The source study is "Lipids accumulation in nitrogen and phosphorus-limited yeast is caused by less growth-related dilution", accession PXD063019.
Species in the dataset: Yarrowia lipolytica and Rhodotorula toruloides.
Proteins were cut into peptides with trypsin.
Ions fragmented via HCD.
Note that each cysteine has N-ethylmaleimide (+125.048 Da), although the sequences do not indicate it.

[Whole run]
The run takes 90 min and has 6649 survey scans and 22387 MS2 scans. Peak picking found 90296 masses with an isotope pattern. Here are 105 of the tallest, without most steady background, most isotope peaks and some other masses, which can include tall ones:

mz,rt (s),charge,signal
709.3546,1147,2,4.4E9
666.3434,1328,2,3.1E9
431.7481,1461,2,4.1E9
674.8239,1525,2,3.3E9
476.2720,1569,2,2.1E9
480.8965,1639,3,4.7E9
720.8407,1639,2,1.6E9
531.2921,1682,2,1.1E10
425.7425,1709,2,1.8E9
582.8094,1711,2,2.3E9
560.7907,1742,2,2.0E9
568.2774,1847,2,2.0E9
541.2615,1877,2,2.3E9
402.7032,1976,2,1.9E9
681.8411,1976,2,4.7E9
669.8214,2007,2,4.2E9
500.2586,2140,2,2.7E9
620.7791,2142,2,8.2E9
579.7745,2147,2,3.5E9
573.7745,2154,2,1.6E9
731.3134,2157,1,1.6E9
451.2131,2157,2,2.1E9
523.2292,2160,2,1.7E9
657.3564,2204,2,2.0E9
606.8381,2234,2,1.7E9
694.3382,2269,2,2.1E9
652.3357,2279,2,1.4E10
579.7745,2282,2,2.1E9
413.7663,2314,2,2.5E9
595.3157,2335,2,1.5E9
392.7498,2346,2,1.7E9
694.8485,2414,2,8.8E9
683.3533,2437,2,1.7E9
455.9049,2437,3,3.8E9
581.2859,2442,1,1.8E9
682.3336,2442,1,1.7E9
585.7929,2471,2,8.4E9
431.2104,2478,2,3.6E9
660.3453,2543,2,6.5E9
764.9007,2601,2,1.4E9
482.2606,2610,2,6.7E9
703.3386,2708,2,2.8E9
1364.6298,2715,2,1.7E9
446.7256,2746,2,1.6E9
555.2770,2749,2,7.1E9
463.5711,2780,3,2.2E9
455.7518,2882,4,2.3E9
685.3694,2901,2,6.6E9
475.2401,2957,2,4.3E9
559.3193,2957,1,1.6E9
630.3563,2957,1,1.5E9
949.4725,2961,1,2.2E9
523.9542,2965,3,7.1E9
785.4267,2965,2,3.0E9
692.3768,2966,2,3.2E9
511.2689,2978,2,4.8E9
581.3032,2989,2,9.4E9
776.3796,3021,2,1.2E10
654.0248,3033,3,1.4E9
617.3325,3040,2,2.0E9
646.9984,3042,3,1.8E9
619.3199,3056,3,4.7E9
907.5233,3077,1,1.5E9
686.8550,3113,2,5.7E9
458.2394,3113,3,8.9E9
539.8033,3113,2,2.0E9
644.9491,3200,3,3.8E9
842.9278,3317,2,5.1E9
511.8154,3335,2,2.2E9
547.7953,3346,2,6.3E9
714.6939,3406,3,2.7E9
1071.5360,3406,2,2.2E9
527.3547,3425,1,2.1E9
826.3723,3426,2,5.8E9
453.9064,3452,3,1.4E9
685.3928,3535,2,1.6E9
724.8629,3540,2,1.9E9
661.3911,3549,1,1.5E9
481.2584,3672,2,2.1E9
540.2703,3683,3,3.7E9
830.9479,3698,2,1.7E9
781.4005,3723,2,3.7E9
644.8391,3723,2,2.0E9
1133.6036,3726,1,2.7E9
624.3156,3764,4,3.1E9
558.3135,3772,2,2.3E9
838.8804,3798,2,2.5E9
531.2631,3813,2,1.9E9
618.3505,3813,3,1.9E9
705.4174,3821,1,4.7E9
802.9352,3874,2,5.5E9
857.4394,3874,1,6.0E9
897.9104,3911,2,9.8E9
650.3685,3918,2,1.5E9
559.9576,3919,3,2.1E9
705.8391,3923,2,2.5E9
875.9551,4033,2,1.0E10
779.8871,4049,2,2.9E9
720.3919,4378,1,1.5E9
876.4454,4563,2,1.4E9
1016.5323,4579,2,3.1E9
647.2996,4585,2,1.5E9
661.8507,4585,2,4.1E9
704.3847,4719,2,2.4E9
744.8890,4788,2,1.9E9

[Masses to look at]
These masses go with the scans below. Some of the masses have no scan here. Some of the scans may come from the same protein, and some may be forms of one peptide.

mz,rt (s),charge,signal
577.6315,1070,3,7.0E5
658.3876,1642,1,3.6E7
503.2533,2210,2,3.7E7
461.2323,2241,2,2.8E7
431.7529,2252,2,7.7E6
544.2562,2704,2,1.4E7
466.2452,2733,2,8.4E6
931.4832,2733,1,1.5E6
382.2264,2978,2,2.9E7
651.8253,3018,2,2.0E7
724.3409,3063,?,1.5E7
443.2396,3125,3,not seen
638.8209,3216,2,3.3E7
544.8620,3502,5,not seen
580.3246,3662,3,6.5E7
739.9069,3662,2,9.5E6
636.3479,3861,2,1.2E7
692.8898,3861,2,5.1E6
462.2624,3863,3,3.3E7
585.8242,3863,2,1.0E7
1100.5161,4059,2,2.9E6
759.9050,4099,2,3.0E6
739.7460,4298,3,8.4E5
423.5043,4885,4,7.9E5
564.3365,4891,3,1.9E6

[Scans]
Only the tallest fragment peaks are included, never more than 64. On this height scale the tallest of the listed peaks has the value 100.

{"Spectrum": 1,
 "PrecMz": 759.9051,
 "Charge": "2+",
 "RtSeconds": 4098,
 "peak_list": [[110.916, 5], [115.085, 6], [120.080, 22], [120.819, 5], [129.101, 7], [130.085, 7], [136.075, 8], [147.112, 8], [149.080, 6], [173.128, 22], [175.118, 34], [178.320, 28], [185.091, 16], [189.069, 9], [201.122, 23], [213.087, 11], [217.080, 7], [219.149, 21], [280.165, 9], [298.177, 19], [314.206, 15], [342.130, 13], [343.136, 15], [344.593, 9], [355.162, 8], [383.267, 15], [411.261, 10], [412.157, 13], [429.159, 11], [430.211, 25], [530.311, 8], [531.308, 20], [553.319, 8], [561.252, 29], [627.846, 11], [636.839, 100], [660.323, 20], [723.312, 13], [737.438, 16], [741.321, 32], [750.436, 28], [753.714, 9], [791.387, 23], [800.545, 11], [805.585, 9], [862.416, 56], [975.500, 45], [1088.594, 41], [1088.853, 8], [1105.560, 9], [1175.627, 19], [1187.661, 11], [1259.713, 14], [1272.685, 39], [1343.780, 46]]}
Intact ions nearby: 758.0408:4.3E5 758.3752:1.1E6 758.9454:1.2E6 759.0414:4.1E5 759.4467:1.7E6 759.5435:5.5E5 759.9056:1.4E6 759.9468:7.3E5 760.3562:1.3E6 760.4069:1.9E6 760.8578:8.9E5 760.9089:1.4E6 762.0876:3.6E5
Top hit: FVPSLIATEADVEK
Assignment confidence: 98%
From: acetylornithine transaminase (AAT19DRAFT_14878, A0A2T0A927)
Assignments:
immonium F: 120.080
y(1)-NH3: 130.085
y(1): 147.112
a(2): 219.149
int. PSL-H2O: 280.165
int. PSL: 298.177
int. PSLI: 411.261
y(12)-H2O^2+: 627.846
y(12)^2+: 636.839
y(7): 791.387
y(8): 862.416
y(9): 975.500
y(10): 1088.594
y(11): 1175.627
y(12): 1272.685

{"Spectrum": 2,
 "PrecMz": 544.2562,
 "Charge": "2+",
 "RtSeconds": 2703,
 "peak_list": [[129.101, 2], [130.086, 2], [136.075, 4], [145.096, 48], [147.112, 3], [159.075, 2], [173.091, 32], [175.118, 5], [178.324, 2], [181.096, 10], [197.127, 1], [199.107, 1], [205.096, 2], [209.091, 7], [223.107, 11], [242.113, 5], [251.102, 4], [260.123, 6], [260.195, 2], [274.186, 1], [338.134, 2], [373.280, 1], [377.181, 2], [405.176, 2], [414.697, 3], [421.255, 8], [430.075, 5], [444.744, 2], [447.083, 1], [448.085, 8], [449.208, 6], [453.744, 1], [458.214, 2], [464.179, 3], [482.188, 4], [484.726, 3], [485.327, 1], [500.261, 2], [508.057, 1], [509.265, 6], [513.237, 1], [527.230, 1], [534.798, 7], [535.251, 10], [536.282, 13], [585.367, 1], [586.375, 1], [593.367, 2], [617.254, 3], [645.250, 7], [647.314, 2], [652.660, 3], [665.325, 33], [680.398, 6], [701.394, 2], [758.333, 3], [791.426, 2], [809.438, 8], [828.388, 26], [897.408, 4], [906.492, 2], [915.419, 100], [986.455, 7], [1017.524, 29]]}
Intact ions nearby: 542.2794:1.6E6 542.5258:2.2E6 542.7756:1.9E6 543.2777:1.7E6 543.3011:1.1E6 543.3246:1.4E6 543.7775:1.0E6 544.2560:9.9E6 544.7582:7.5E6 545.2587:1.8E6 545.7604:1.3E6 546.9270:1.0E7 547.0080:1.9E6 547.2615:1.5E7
Top hit: TASYEDFVR
Assignment confidence: 99%
From: BY PROTMAP: gi|472580415|gb|EMS18219.1| metal ion binding protein [Rhodosporidium toruloides NP11] gi|647403677|emb|CDR49761.1| RHTO0S32e00298g1_1 [Rhodosporidium toruloides] (FGENESH: predicted gene_16.22, A0A0K3CRK6)
Assignments:
immonium Y: 136.075
a(2): 145.096
int. AS: 159.075
b(2): 173.091
y(1): 175.118
int. SY-CO: 223.107
b(3)-H2O: 242.113
int. SY: 251.102
b(3): 260.123
y(2): 274.186
b(4)-H2O: 405.176
y(6)^2+: 414.697
y(3): 421.255
y(7)-H2O^2+: 449.208
y(7)^2+: 458.214
y(8)-H2O^2+: 484.726
parent-H2O^2+: 535.251
y(4): 536.282
y(5)-H2O: 647.314
y(5): 665.325
y(6): 828.388
y(7)-H2O: 897.408
y(7): 915.419
y(8): 986.455

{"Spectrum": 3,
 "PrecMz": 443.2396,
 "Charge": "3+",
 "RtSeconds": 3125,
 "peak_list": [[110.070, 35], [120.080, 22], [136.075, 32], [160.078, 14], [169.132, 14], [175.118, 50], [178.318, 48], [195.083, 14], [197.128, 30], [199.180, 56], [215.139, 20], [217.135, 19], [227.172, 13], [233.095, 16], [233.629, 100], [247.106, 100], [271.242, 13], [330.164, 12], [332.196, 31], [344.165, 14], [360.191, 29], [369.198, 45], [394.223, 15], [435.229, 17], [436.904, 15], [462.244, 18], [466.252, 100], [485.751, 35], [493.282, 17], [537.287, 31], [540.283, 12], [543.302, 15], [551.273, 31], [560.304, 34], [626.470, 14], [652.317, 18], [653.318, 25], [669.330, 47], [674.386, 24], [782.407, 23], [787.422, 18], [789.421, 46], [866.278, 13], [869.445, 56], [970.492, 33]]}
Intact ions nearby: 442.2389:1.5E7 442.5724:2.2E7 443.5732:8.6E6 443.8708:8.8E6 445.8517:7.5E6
Top hit: LLMTSIEEHVR
Assignment confidence: 99%
From: Acyl-CoA N-acyltransferase (FGENESH: predicted gene_2.526, A0A0K3CE79)
Assignments:
immonium H: 110.070
y(1): 175.118
a(2): 199.180
b(2): 227.172
int. SIE: 330.164
y(3)-NH3: 394.223
y(7)^2+: 435.229
y(8)^2+: 485.751
y(4): 540.283
y(9)^2+: 551.273
y(5)-NH3: 652.317
y(5): 669.330
y(6): 782.407
y(7): 869.445
y(8): 970.492

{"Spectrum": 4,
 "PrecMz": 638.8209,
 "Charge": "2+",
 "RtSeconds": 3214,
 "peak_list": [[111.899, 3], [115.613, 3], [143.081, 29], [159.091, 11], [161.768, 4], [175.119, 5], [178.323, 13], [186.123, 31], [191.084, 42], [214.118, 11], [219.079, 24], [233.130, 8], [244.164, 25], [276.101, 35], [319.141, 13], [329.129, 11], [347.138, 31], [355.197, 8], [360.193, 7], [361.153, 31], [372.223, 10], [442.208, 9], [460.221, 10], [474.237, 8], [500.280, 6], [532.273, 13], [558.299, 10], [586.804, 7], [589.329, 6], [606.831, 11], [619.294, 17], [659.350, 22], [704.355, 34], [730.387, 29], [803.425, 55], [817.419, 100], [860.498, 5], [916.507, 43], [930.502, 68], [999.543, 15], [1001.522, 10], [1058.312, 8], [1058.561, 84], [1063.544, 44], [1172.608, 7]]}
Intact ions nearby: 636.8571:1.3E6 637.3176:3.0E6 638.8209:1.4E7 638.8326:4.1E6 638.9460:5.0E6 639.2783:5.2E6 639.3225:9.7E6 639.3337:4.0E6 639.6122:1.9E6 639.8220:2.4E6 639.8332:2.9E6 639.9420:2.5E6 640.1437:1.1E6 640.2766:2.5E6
Top hit: SMGALSATWQPK
Assignment confidence: 99%
From: acetylornithine transaminase (AAT19DRAFT_14878, A0A2T0A927)
Assignments:
immonium W: 159.091
a(2): 191.084
b(2): 219.079
y(2): 244.164
b(3): 276.101
a(4): 319.141
b(4)-H2O: 329.129
b(4): 347.138
y(3)-NH3: 355.197
y(3): 372.223
b(5)-H2O: 442.208
b(5): 460.221
y(4): 558.299
y(5): 659.350
y(6): 730.387
y(7): 817.419
y(8): 930.502
y(10): 1058.561

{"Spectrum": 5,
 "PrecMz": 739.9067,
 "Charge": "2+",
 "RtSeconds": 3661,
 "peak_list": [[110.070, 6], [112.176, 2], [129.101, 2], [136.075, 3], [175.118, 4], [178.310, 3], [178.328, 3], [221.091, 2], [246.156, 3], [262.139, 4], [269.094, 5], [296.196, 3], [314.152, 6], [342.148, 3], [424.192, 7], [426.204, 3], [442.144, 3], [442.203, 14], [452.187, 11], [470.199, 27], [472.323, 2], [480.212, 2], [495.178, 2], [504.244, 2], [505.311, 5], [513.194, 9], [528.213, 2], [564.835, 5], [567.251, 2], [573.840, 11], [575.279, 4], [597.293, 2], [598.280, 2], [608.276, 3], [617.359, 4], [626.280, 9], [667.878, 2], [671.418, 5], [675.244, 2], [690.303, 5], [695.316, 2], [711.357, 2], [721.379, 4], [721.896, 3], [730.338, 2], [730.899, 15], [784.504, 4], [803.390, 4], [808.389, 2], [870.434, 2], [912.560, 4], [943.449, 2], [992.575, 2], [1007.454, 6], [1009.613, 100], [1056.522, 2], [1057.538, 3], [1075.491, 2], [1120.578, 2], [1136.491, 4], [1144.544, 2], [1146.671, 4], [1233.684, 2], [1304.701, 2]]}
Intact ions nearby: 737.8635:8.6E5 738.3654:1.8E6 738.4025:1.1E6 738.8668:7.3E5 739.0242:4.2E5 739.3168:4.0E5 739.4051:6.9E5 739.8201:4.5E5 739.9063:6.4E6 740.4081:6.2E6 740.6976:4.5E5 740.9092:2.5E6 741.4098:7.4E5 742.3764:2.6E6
Top hit: SGTSHPQLAQLIAR
Assignment confidence: 99%
From: ribose-phosphate diphosphokinase (RHTO0S_20e01882g, A0A061BFP0)
Assignments:
immonium H: 110.070
y(1): 175.118
y(2): 246.156
a(5): 442.203
b(5)-H2O: 452.187
b(5): 470.199
y(4): 472.323
b(10)^2+: 504.244
y(9)^2+: 505.311
b(6): 567.251
y(10)^2+: 573.840
y(11)^2+: 617.359
y(12)^2+: 667.878
y(6): 671.418
b(7): 695.316
parent-H2O^2+: 730.899
y(7): 784.504
b(8): 808.389
y(8): 912.560
y(9): 1009.613
b(11): 1120.578
y(10): 1146.671
b(13): 1304.701

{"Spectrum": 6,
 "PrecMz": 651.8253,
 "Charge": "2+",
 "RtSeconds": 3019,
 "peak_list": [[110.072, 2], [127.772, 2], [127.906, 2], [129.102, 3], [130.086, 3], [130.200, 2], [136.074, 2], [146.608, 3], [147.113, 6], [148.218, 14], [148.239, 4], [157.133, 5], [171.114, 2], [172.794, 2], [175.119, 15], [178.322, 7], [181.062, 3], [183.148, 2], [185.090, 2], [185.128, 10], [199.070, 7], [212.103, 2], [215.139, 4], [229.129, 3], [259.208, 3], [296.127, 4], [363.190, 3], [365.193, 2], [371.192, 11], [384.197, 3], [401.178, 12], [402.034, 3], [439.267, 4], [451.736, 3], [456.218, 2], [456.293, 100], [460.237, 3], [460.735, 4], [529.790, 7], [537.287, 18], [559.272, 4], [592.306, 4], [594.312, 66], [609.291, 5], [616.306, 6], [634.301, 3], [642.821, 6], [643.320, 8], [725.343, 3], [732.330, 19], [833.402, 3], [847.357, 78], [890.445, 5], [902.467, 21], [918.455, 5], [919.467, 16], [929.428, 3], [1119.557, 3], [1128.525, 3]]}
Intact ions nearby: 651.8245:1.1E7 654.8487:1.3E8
Top hit: DERPSFDPLAR
Assignment confidence: 95%
From: DUF7729 domain-containing protein (FGENESH: predicted gene_12.157, A0A0K3CSH2)
Assignments:
int. LA-CO: 157.133
y(1): 175.119
int. PS: 185.090
int. LA: 185.128
y(2)-NH3: 229.129
b(3): 401.178
y(4)-NH3: 439.267
y(8)^2+: 451.736
y(4): 456.293
y(9)^2+: 529.790
y(10)^2+: 594.312
parent-H2O^2+: 642.821
parent-H2O^2+ M+1: 643.320
b(6): 732.330
b(7): 847.357
y(8): 902.467
b(10): 1128.525

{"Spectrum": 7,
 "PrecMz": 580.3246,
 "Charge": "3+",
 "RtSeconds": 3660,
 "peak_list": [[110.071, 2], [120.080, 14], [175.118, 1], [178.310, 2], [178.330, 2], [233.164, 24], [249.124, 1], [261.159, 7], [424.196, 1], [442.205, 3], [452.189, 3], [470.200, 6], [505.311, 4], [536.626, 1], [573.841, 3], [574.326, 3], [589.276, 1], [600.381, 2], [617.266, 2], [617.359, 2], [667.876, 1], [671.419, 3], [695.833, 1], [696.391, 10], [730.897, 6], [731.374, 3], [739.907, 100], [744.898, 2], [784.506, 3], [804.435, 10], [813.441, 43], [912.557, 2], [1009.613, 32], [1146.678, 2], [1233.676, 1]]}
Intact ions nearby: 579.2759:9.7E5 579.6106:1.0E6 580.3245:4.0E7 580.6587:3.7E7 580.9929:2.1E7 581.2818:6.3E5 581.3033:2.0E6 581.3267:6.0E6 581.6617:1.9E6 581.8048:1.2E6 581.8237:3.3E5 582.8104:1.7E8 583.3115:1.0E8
Relative to scan 5, the neutral mass is about 260.15 Da heavier. The two peak together, so the shorter may have broken off the longer in the ion source. The peaks in common include that scan's y(7), y(8), y(9), y(9)^2+, y(10), y(10)^2+, y(11)^2+ and y(12)^2+.
Top hit: IFSGTSHPQLAQLIAR
Assignment confidence: 99%
From: ribose-phosphate diphosphokinase (RHTO0S_20e01882g, A0A061BFP0)
Assignments:
immonium H: 110.071
immonium F: 120.080
y(1): 175.118
a(2): 233.164
b(2): 261.159
y(9)^2+: 505.311
y(10)^2+: 573.841
parent-H2O^3+: 574.326
y(5): 600.381
y(11)^2+: 617.359
y(12)^2+: 667.876
y(6): 671.419
y(13)^2+: 696.391
y(14)-H2O^2+: 730.897
y(14)^2+: 739.907
y(7): 784.506
y(15)-H2O^2+: 804.435
y(15)^2+: 813.441
y(8): 912.557
y(9): 1009.613
y(10): 1146.678

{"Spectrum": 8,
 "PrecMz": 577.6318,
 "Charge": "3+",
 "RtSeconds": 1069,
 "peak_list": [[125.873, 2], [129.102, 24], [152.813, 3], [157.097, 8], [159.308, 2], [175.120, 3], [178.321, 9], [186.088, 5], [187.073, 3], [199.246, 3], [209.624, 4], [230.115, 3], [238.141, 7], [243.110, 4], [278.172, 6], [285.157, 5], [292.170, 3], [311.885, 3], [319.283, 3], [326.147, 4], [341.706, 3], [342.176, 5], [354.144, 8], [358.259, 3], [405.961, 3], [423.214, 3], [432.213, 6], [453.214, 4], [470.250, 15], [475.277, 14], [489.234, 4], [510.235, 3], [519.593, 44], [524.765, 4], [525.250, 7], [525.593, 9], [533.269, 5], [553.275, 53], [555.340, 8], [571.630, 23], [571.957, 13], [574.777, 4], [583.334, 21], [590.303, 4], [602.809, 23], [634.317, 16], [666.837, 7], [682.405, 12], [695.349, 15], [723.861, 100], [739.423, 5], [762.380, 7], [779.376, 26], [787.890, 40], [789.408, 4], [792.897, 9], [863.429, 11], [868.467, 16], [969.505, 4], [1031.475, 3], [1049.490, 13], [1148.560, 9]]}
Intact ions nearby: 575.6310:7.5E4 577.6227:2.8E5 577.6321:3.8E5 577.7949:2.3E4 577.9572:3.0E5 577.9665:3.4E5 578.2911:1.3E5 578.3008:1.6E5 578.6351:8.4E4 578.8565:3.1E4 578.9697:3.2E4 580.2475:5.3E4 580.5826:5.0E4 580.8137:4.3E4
Top hit: RAGQGIVGETQTDRDK
Assignment confidence: 99%
From: Golgi-body localization protein domain-domain containing protein (FGENESH: predicted gene_14.17, A0A0K3CTQ6)
Assignments:
y(1)-H2O: 129.102
int. VG: 157.097
int. GQ: 186.088
int. GE: 187.073
y(3)^2+: 209.624
int. TQ: 230.115
int. GQG: 243.110
b(6)^2+: 292.170
b(7)^2+: 341.706
y(7)-H2O^2+: 423.214
y(7)^2+: 432.213
b(5)-NH3: 453.214
b(5): 470.250
y(9)^2+: 525.250
y(4): 533.269
a(6): 555.340
parent-H2O^3+: 571.630
parent-NH3^3+: 571.957
y(10)^2+: 574.777
b(6): 583.334
y(5): 634.317
b(7): 682.405
y(13)^2+: 723.861
b(8): 739.423
y(6): 762.380
y(15)-NH3^2+: 779.376
y(15)^2+: 787.890
b(15)^2+: 792.897
y(7): 863.429
b(9): 868.467
b(10): 969.505
y(9)-H2O: 1031.475
y(9): 1049.490
y(10): 1148.560

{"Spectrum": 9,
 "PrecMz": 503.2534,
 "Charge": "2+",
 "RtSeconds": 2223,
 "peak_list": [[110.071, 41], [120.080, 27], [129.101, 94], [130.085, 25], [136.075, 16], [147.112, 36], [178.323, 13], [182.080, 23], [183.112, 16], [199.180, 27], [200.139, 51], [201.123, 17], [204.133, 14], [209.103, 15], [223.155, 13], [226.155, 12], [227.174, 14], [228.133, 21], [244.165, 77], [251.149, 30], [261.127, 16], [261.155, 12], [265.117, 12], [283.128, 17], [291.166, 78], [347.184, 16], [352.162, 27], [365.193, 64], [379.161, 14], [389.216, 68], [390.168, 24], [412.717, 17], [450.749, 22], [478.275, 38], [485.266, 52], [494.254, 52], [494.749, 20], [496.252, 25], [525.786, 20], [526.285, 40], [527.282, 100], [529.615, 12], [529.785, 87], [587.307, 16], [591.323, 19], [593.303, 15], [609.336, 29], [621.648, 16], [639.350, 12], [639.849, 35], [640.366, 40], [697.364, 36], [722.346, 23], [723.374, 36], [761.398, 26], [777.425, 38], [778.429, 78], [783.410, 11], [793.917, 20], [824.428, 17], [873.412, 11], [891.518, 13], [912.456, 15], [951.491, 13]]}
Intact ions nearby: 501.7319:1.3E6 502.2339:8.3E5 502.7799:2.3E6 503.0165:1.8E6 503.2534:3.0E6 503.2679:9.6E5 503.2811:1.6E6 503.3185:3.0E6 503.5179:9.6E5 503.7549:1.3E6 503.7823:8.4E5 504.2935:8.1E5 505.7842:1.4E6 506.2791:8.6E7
Top hit: HASVTLNTY
Assignment confidence: 65%
From: acetylornithine transaminase (AAT19DRAFT_14878, A0A2T0A927), if the peptide is right
Assignments:
immonium H: 110.071
immonium Y: 136.075
y(1): 182.080
b(2): 209.103
y(2)-H2O: 265.117
y(2): 283.128
y(3)-H2O: 379.161
b(8)^2+: 412.717
parent-H2O^2+: 494.254
b(5): 496.252
b(6)-H2O: 591.323
b(6): 609.336
b(7): 723.374
b(8): 824.428

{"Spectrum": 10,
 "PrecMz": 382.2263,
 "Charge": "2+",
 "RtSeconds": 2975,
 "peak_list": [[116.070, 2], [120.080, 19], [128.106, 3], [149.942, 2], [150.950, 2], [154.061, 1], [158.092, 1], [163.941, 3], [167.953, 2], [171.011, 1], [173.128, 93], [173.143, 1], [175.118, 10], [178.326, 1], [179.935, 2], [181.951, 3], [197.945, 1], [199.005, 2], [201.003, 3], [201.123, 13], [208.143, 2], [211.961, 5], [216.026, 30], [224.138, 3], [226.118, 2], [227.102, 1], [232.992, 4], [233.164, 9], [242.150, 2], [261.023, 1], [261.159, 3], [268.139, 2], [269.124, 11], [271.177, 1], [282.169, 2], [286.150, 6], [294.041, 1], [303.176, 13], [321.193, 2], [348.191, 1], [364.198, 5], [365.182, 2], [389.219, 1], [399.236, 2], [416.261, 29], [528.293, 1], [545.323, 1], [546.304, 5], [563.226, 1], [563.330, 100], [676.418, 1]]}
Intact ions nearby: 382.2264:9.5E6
Top hit: SLFAGLR
Assignment confidence: 45%
From: Peptidase family M41-domain-containing protein (B0I71DRAFT_36525, A0A1D8N631, Yarrowia lipolytica), if the peptide is right
Assignments:
immonium F: 120.080
y(1)-NH3: 158.092
a(2): 173.128
y(1): 175.118
b(2): 201.123
int. LF-CO: 233.164
int. AGL: 242.150
int. LF: 261.159
y(2)-NH3: 271.177
y(5)^2+: 282.169
b(3): 348.191
int. LFAG: 389.219
y(4)-NH3: 399.236
y(4): 416.261
y(5)-NH3: 546.304
y(5): 563.330
y(6): 676.418

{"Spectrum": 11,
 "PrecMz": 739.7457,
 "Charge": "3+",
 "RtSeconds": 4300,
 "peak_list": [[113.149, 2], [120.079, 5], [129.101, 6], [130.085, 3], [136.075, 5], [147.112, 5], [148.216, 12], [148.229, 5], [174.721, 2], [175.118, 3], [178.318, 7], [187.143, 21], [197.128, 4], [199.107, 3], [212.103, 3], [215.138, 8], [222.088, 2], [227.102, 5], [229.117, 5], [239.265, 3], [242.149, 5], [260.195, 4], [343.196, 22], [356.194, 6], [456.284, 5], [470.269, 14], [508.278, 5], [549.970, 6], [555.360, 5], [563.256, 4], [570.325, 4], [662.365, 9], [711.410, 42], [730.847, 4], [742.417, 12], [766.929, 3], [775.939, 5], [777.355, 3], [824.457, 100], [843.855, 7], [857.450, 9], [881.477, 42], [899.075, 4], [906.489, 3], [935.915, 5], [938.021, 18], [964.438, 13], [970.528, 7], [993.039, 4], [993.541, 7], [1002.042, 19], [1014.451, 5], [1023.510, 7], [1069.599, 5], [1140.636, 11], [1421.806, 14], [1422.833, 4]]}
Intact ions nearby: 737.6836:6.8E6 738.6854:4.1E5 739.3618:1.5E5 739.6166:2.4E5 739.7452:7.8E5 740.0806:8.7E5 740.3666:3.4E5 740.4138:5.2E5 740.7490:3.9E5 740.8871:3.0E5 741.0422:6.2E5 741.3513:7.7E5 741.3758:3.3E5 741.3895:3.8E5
Top hit: TIQLNPEPAIAVLN(+0.98)GSKPPTR
Assignment confidence: 99%
From: Acyl-CoA N-acyltransferase (FGENESH: predicted gene_2.526, A0A0K3CE79)
Assignments:
y(1): 175.118
a(2): 187.143
b(2)-H2O: 197.128
int. PT: 199.107
int. NP: 212.103
b(2): 215.138
int. PE: 227.102
int. LN(+0.98): 229.117
int. IQ: 242.149
b(3): 343.196
y(3)-NH3: 356.194
b(4): 456.284
y(4): 470.269
int. PEPAI: 508.278
b(5): 570.325
y(14)^2+: 711.410
y(7): 742.417
y(15)-H2O^2+: 766.929
y(15)^2+: 775.939
y(16)^2+: 824.457
y(8): 857.450
y(17)^2+: 881.477
y(18)^2+: 938.021
y(9): 970.528
y(19)-H2O^2+: 993.039
y(19)-NH3^2+: 993.541
y(19)^2+: 1002.042
y(10): 1069.599
y(11): 1140.636
y(14): 1421.806

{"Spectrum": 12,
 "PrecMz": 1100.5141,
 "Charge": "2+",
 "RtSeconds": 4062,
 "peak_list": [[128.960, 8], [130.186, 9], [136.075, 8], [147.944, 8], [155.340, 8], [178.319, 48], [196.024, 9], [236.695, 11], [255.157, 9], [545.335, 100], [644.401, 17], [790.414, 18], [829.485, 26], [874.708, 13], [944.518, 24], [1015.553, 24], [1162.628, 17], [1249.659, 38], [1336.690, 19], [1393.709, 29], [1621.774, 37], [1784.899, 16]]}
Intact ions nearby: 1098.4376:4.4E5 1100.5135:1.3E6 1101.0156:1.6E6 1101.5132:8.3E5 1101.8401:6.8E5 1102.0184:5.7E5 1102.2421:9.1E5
Top hit: GAISSYCGSSFADGQVPSTLK
Assignment confidence: 99%
From: DUF7729 domain-containing protein (FGENESH: predicted gene_12.157, A0A0K3CSH2)
Assignments:
immonium Y: 136.075
y(5): 545.335
y(6): 644.401
y(8): 829.485
y(9): 944.518
y(10): 1015.553
y(11): 1162.628
y(12): 1249.659
y(13): 1336.690
y(14): 1393.709
y(15): 1621.774

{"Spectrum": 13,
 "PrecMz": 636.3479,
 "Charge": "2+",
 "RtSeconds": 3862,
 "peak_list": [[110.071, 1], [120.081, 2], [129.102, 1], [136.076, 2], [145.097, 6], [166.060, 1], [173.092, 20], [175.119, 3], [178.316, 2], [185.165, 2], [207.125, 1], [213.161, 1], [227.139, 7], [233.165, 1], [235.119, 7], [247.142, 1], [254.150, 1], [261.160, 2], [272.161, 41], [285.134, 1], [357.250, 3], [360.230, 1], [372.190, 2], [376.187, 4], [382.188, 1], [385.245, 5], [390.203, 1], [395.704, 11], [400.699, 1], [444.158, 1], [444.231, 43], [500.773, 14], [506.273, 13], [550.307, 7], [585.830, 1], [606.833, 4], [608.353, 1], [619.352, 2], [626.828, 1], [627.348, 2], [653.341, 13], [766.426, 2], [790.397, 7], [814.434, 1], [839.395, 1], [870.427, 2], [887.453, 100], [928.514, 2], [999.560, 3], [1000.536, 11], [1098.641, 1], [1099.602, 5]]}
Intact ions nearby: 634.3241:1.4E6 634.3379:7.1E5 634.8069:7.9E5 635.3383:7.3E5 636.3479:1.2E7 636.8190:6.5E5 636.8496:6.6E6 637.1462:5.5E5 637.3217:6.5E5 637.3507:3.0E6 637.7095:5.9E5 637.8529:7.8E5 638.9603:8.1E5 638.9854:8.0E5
Top hit: TAVLPHFPYAR
Assignment confidence: 99%
From: ribose-phosphate diphosphokinase (RHTO0S_20e01882g, A0A061BFP0)
Assignments:
immonium H: 110.071
immonium F: 120.081
immonium Y: 136.076
a(2): 145.097
b(2): 173.092
y(1): 175.119
int. VL-CO: 185.165
int. PH-CO: 207.125
int. VL: 213.161
int. PH: 235.119
b(3)-H2O: 254.150
b(3): 272.161
int. HF: 285.134
a(4): 357.250
int. PHF: 382.188
b(4): 385.245
y(6)^2+: 395.704
y(7)^2+: 444.231
y(8)^2+: 500.773
y(4): 506.273
y(9)^2+: 550.307
y(10)^2+: 585.830
b(6): 619.352
parent-H2O^2+: 627.348
y(5): 653.341
b(7): 766.426
y(6): 790.397
y(7)-NH3: 870.427
y(7): 887.453
y(8): 1000.536
y(9): 1099.602

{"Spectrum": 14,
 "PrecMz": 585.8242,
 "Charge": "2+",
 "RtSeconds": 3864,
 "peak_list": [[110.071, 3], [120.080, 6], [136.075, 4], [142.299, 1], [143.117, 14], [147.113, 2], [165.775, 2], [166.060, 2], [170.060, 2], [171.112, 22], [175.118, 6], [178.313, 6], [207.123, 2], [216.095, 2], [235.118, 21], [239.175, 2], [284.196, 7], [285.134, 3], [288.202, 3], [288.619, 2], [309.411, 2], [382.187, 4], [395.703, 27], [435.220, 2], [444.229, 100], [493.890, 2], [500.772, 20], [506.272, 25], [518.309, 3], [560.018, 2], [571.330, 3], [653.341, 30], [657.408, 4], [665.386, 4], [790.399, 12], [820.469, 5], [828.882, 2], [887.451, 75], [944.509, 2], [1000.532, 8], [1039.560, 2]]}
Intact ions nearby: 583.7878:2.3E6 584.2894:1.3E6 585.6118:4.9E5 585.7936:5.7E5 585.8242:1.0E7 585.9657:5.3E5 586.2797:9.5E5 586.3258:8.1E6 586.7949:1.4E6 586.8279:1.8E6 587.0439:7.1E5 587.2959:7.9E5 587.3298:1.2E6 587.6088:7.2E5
Relative to scan 13, the neutral mass is about 101.05 Da lighter. The two peak together, so the shorter may have broken off the longer in the ion source. The peaks in common include scan 13's y(4), y(5), y(6), y(6)^2+, y(7), y(7)^2+, y(8) and y(8)^2+. Shifted by that mass: scan 13's b(3) to 171.112 (b(2) here), b(4) to 284.196 (b(3) here), b(6) to 518.309 (b(5) here).
Top hit: AVLPHFPYAR
Assignment confidence: 99%
From: ribose-phosphate diphosphokinase (RHTO0S_20e01882g, A0A061BFP0)
Assignments:
immonium H: 110.071
immonium F: 120.080
immonium Y: 136.075
a(2): 143.117
b(2): 171.112
y(1): 175.118
int. PH-CO: 207.123
int. PH: 235.118
b(3): 284.196
int. HF: 285.134
int. PHF: 382.187
y(6)^2+: 395.703
y(7)^2+: 444.229
y(8)^2+: 500.772
y(4): 506.272
b(5): 518.309
y(5): 653.341
y(6): 790.399
y(7): 887.451
y(8): 1000.532

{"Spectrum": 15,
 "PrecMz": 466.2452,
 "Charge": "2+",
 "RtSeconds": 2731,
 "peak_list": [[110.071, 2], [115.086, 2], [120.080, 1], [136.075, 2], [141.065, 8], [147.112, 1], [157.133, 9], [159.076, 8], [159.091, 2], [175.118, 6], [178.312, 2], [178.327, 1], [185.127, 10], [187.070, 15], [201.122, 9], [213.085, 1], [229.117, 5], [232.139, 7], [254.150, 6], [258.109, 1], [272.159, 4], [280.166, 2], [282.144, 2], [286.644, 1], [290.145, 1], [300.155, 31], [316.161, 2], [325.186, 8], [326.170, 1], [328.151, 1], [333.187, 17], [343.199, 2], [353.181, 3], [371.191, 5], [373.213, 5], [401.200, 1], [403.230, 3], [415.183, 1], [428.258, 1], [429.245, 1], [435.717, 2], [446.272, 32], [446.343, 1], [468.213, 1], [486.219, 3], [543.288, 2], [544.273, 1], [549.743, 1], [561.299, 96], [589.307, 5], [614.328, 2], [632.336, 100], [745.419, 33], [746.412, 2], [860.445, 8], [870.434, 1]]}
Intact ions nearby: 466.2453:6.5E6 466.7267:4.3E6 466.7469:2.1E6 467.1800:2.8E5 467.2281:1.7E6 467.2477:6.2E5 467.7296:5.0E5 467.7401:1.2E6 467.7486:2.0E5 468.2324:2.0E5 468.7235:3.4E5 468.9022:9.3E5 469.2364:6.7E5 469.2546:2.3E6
Top hit: ADLADLTGR
Assignment confidence: 99%
From: Golgi-body localization protein domain-domain containing protein (FGENESH: predicted gene_14.17, A0A0K3CTQ6)
Assignments:
int. LA-CO: 157.133
a(2): 159.076
y(1): 175.118
int. LA: 185.127
b(2): 187.070
int. DL-CO: 201.122
int. DL: 229.117
y(2): 232.139
a(3): 272.159
b(3)-H2O: 282.144
b(3): 300.155
y(3)-NH3: 316.161
y(3): 333.187
a(4): 343.199
b(4)-H2O: 353.181
b(4): 371.191
y(7)^2+: 373.213
int. ADLT: 401.200
int. DLAD: 415.183
y(4)-H2O: 428.258
y(4)-NH3: 429.245
y(4): 446.272
b(5)-H2O: 468.213
b(5): 486.219
y(5)-H2O: 543.288
y(5)-NH3: 544.273
y(5): 561.299
y(6)-H2O: 614.328
y(6): 632.336
y(7): 745.419
y(8): 860.445

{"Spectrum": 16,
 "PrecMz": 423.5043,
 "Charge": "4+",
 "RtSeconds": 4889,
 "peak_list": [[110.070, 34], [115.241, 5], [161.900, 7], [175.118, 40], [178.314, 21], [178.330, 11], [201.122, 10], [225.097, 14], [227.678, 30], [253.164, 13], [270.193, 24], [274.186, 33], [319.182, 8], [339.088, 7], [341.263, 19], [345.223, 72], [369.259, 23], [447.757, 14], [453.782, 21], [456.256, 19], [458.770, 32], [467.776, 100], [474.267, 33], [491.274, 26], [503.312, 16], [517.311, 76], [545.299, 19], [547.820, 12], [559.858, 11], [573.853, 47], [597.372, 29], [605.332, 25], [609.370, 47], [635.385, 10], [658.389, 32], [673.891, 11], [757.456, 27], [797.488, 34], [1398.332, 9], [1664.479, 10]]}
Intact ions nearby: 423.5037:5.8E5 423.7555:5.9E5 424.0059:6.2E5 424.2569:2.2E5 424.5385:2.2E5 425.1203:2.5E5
Top hit: LRVIDISHVLAEAVR
Assignment confidence: 99%
From: ribose-phosphate diphosphokinase (RHTO0S_20e01882g, A0A061BFP0)
Assignments:
immonium H: 110.070
y(1): 175.118
int. IS: 201.122
int. SH: 225.097
b(2)-NH3: 253.164
b(2): 270.193
y(2): 274.186
a(3): 341.263
y(3): 345.223
b(3): 369.259
y(8)^2+: 447.757
y(4)-H2O: 456.256
b(8)-H2O^2+: 458.770
b(8)^2+: 467.776
y(4): 474.267
y(9)^2+: 491.274
b(9)^2+: 517.311
y(5): 545.299
y(10)^2+: 547.820
b(10)^2+: 573.853
b(5): 597.372
y(11)^2+: 605.332
b(11)^2+: 609.370
y(6): 658.389
b(12)^2+: 673.891
y(7): 757.456
b(7): 797.488

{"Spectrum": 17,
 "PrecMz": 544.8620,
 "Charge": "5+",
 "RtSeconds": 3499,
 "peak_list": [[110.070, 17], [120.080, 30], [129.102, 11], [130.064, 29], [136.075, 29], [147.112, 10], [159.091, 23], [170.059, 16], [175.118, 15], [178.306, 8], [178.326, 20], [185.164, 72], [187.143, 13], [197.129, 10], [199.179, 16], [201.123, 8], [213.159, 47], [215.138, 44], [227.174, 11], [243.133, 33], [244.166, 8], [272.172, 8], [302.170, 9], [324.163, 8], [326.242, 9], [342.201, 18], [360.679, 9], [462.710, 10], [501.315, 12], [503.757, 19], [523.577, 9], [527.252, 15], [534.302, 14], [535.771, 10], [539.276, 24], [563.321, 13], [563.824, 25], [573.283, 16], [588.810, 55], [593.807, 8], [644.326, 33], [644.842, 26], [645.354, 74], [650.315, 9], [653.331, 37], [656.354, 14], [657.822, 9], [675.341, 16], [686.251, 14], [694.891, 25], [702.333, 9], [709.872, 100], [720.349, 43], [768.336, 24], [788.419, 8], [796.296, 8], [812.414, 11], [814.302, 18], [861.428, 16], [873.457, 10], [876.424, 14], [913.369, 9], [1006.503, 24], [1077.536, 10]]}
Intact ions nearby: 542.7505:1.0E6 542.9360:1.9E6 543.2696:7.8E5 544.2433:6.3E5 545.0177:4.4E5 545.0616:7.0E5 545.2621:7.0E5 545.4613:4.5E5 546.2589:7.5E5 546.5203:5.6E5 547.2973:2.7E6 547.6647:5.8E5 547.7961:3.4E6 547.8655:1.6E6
Top hit: no peptide assigned

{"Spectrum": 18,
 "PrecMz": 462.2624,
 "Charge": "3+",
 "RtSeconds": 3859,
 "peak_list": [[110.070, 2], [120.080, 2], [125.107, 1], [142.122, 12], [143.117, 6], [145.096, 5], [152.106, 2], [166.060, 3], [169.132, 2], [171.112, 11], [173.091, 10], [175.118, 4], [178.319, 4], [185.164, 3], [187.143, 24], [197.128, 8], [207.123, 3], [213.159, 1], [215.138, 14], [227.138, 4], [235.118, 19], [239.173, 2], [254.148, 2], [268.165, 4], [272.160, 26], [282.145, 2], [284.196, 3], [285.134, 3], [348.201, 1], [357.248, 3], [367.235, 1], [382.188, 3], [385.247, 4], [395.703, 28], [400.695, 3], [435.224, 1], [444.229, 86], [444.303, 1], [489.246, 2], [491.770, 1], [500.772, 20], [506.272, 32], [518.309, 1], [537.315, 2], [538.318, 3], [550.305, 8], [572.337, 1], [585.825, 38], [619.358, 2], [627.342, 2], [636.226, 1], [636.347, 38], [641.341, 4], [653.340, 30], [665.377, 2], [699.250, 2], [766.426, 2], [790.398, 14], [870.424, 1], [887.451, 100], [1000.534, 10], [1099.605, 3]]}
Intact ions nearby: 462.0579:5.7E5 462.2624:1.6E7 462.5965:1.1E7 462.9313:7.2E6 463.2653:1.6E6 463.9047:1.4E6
Compared with scan 13, the neutral mass is about 113.08 Da heavier. The two peak together, so the shorter may have broken off the longer in the ion source. The peaks in common include scan 13's y(6)^2+, y(7), y(7)^2+, y(8), y(8)^2+, y(9), y(9)^2+ and y(10)^2+. Moved by the same mass: scan 13's b(3) to 385.247 (b(4) here).
Top hit: ITAVLPHFPYAR
Assignment confidence: 99%
From: ribose-phosphate diphosphokinase (RHTO0S_20e01882g, A0A061BFP0)
Assignments:
immonium H: 110.070
immonium F: 120.080
int. AV-CO: 143.117
int. TA-CO: 145.096
int. AV: 171.112
int. TA: 173.091
y(1): 175.118
int. VL-CO: 185.164
a(2): 187.143
b(2)-H2O: 197.128
int. PH-CO: 207.123
int. VL: 213.159
b(2): 215.138
int. PH: 235.118
int. TAV-H2O: 254.148
b(3)-H2O: 268.165
int. TAV: 272.160
int. AVL: 284.196
int. HF: 285.134
int. LPH: 348.201
a(4): 357.248
b(4)-H2O: 367.235
int. PHF: 382.188
b(4): 385.247
y(6)^2+: 395.703
y(7)^2+: 444.229
y(4)-NH3: 489.246
y(8)^2+: 500.772
y(4): 506.272
y(9)^2+: 550.305
y(10)^2+: 585.825
y(11)-H2O^2+: 627.342
y(11)^2+: 636.347
y(5): 653.340
y(6): 790.398
y(7)-NH3: 870.424
y(7): 887.451
y(8): 1000.534
y(9): 1099.605

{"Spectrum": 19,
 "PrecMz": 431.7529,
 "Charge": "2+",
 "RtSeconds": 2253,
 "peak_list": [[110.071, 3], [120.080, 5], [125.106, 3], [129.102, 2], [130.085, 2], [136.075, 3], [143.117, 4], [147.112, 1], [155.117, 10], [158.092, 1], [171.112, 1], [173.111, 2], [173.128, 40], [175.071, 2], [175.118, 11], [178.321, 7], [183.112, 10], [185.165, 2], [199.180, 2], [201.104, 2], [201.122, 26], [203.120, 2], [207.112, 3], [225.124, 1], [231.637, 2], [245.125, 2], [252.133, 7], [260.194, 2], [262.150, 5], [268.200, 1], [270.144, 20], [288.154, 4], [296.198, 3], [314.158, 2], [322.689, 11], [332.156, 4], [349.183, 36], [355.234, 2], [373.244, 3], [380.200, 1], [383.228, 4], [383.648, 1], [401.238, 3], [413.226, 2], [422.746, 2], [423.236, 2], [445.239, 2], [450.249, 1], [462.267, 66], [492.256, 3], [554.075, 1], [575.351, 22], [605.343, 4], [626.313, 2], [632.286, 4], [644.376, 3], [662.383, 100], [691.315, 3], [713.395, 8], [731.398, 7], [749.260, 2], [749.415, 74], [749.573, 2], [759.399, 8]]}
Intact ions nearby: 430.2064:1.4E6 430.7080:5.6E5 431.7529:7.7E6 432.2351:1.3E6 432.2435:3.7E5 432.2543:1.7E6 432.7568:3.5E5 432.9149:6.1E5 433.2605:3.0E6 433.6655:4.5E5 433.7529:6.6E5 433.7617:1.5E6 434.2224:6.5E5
Top hit: LSSLISSR
Assignment confidence: 99%
From: DUF7729 domain-containing protein (FGENESH: predicted gene_12.157, A0A0K3CSH2)
Assignments:
y(1)-NH3: 158.092
a(2): 173.128
int. SS: 175.071
y(1): 175.118
b(2)-H2O: 183.112
b(2): 201.122
y(4)^2+: 231.637
y(2)-NH3: 245.125
y(2): 262.150
b(3)-H2O: 270.144
b(3): 288.154
y(6)-H2O^2+: 322.689
y(3)-NH3: 332.156
y(3): 349.183
a(4): 373.244
b(4)-H2O: 383.228
b(4): 401.238
parent-H2O^2+: 422.746
parent-NH3^2+: 423.236
y(4)-NH3: 445.239
y(4): 462.267
y(5): 575.351
y(6)-H2O: 644.376
y(6): 662.383
y(7)-H2O: 731.398
y(7): 749.415

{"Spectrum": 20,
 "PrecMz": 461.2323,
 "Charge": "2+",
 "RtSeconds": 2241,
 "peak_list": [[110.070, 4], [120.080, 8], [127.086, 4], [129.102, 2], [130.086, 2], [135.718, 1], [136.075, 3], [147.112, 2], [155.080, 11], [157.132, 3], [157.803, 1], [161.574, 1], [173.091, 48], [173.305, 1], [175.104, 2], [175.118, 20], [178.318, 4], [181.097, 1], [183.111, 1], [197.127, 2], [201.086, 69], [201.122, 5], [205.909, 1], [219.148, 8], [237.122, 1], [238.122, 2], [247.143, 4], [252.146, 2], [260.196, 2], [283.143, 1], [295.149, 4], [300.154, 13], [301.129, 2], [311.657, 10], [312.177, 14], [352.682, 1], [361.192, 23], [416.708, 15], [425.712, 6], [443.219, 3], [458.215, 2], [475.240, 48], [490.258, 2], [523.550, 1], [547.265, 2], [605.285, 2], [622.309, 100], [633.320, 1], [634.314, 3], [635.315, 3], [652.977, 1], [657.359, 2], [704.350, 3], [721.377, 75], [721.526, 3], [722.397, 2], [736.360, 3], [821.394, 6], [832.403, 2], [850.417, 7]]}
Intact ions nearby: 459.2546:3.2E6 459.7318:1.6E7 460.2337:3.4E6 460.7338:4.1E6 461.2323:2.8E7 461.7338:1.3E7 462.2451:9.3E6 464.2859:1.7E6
Top hit: AEVFYHR
Assignment confidence: 99%
From: Acyl-CoA N-acyltransferase (FGENESH: predicted gene_2.526, A0A0K3CE79)
Assignments:
immonium H: 110.070
immonium F: 120.080
immonium Y: 136.075
a(2): 173.091
y(1): 175.118
b(2): 201.086
int. VF-CO: 219.148
int. VF: 247.143
y(2)-NH3: 295.149
b(3): 300.154
int. YH: 301.129
y(4)^2+: 311.657
y(2): 312.177
y(5)-NH3^2+: 352.682
y(5)^2+: 361.192
y(6)-H2O^2+: 416.708
y(6)^2+: 425.712
y(3)-NH3: 458.215
y(3): 475.240
int. VFYH: 547.265
y(4)-NH3: 605.285
y(4): 622.309
y(5)-NH3: 704.350
y(5): 721.377
y(6)-H2O: 832.403
y(6): 850.417

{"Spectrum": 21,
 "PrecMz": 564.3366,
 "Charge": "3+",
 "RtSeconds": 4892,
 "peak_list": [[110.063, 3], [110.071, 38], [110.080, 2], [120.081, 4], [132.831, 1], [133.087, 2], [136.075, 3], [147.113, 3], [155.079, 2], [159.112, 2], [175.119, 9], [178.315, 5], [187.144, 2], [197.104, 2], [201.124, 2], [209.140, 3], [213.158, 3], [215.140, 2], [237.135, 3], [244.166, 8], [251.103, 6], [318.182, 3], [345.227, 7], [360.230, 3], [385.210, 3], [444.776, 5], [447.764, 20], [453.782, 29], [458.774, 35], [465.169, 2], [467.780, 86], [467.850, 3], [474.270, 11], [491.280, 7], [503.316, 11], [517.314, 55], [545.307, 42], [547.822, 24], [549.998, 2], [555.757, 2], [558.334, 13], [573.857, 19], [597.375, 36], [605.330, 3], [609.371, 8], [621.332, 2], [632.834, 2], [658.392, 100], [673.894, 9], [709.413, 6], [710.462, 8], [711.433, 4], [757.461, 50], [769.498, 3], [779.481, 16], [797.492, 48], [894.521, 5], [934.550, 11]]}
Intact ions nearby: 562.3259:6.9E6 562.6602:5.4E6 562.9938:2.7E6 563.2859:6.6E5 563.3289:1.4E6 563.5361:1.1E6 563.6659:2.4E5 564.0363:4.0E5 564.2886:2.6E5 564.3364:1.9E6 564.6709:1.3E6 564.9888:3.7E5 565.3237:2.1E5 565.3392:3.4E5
The same neutral mass as scan 16, in a different charge state and at about the same time. Shared peaks include scan 16's y(4), y(5), y(6), y(7), y(8)^2+, y(9)^2+, y(10)^2+ and y(11)^2+.
Top hit: LRVIDISHVLAEAVR
Assignment confidence: 99%
From: ribose-phosphate diphosphokinase (RHTO0S_20e01882g, A0A061BFP0)
Assignments:
immonium H: 110.071
y(1): 175.119
int. IS: 201.124
int. HV-CO: 209.140
int. HV: 237.135
y(3): 345.227
int. LAEA: 385.210
y(8)^2+: 447.764
b(8)-H2O^2+: 458.774
b(8)^2+: 467.780
y(4): 474.270
y(9)^2+: 491.280
b(9)^2+: 517.314
y(5): 545.307
y(10)^2+: 547.822
parent-H2O^3+: 558.334
b(10)^2+: 573.857
b(5): 597.375
y(11)^2+: 605.330
b(11)^2+: 609.371
y(6): 658.392
b(12)^2+: 673.894
b(13)^2+: 709.413
b(6): 710.462
y(7): 757.461
a(7): 769.498
b(7)-H2O: 779.481
b(7): 797.492
y(8): 894.521
b(8): 934.550

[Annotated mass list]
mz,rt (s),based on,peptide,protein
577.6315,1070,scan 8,RAGQGIVGETQTDRDK,Golgi-body localization protein domain-domain containing protein (A0A0K3CTQ6)
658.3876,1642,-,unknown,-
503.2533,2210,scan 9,HASVTLNTY (uncertain),"acetylornithine transaminase (A0A2T0A927), if the peptide is right"
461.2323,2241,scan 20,AEVFYHR,Acyl-CoA N-acyltransferase (A0A0K3CE79)
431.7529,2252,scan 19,LSSLISSR,DUF7729 domain-containing protein (A0A0K3CSH2)
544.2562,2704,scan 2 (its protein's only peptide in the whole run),TASYEDFVR,BY PROTMAP: gi|472580415|gb|EMS18219.1| metal ion binding protein [Rhodosporidium toruloides NP11] gi|647403677|emb|CDR49761.1| RHTO0S32e00298g1_1 [Rhodosporidium toruloides] (A0A0K3CRK6) (rests on one peptide)
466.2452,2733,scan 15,ADLADLTGR,Golgi-body localization protein domain-domain containing protein (A0A0K3CTQ6)
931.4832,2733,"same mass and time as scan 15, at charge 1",ADLADLTGR,Golgi-body localization protein domain-domain containing protein (A0A0K3CTQ6)
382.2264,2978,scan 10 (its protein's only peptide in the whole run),SLFAGLR (only a guess),"Peptidase family M41-domain-containing protein (A0A1D8N631), if the peptide is right (rests on one peptide)"
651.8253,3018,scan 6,DERPSFDPLAR,DUF7729 domain-containing protein (A0A0K3CSH2)
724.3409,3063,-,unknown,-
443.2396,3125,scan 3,LLMTSIEEHVR,Acyl-CoA N-acyltransferase (A0A0K3CE79)
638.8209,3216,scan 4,SMGALSATWQPK,acetylornithine transaminase (A0A2T0A927)
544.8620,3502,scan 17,unknown,-
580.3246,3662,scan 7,IFSGTSHPQLAQLIAR,ribose-phosphate diphosphokinase (A0A061BFP0)
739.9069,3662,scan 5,SGTSHPQLAQLIAR,ribose-phosphate diphosphokinase (A0A061BFP0)
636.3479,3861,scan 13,TAVLPHFPYAR,ribose-phosphate diphosphokinase (A0A061BFP0)
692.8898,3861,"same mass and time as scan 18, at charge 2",ITAVLPHFPYAR,ribose-phosphate diphosphokinase (A0A061BFP0)
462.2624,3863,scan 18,ITAVLPHFPYAR,ribose-phosphate diphosphokinase (A0A061BFP0)
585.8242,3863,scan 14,AVLPHFPYAR,ribose-phosphate diphosphokinase (A0A061BFP0)
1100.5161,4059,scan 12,GAISSYCGSSFADGQVPSTLK,DUF7729 domain-containing protein (A0A0K3CSH2)
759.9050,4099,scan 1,FVPSLIATEADVEK,acetylornithine transaminase (A0A2T0A927)
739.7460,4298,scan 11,TIQLNPEPAIAVLN(+0.98)GSKPPTR,Acyl-CoA N-acyltransferase (A0A0K3CE79)
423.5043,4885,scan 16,LRVIDISHVLAEAVR,ribose-phosphate diphosphokinase (A0A061BFP0)
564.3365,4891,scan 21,LRVIDISHVLAEAVR,ribose-phosphate diphosphokinase (A0A061BFP0)

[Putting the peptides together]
- Scans 1 and 4: 2 peptides of acetylornithine transaminase (AAT19DRAFT_14878, A0A2T0A927). These scans cover residues 233-244 and 468-481 of its 500 residues. Scan 9 may belong here too.
- Scans 3, 11 and 20: 3 peptides of Acyl-CoA N-acyltransferase (FGENESH: predicted gene_2.526, A0A0K3CE79). These scans cover residues 140-146, 169-189 and 282-292 of its 355 residues.
- Scans 5, 7, 13, 14, 16, 18 and 21: 6 peptides of ribose-phosphate diphosphokinase (RHTO0S_20e01882g, A0A061BFP0). These scans cover residues 9-24, 91-102 and 295-309 of its 365 residues.
- Scans 6, 12 and 19: 3 peptides of DUF7729 domain-containing protein (FGENESH: predicted gene_12.157, A0A0K3CSH2). These scans cover residues 96-103, 470-480 and 882-902 of its 950 residues.
- Scans 8 and 15: 2 peptides of Golgi-body localization protein domain-domain containing protein (FGENESH: predicted gene_14.17, A0A0K3CTQ6). These scans cover residues 78-93 and 1068-1076 of its 3253 residues.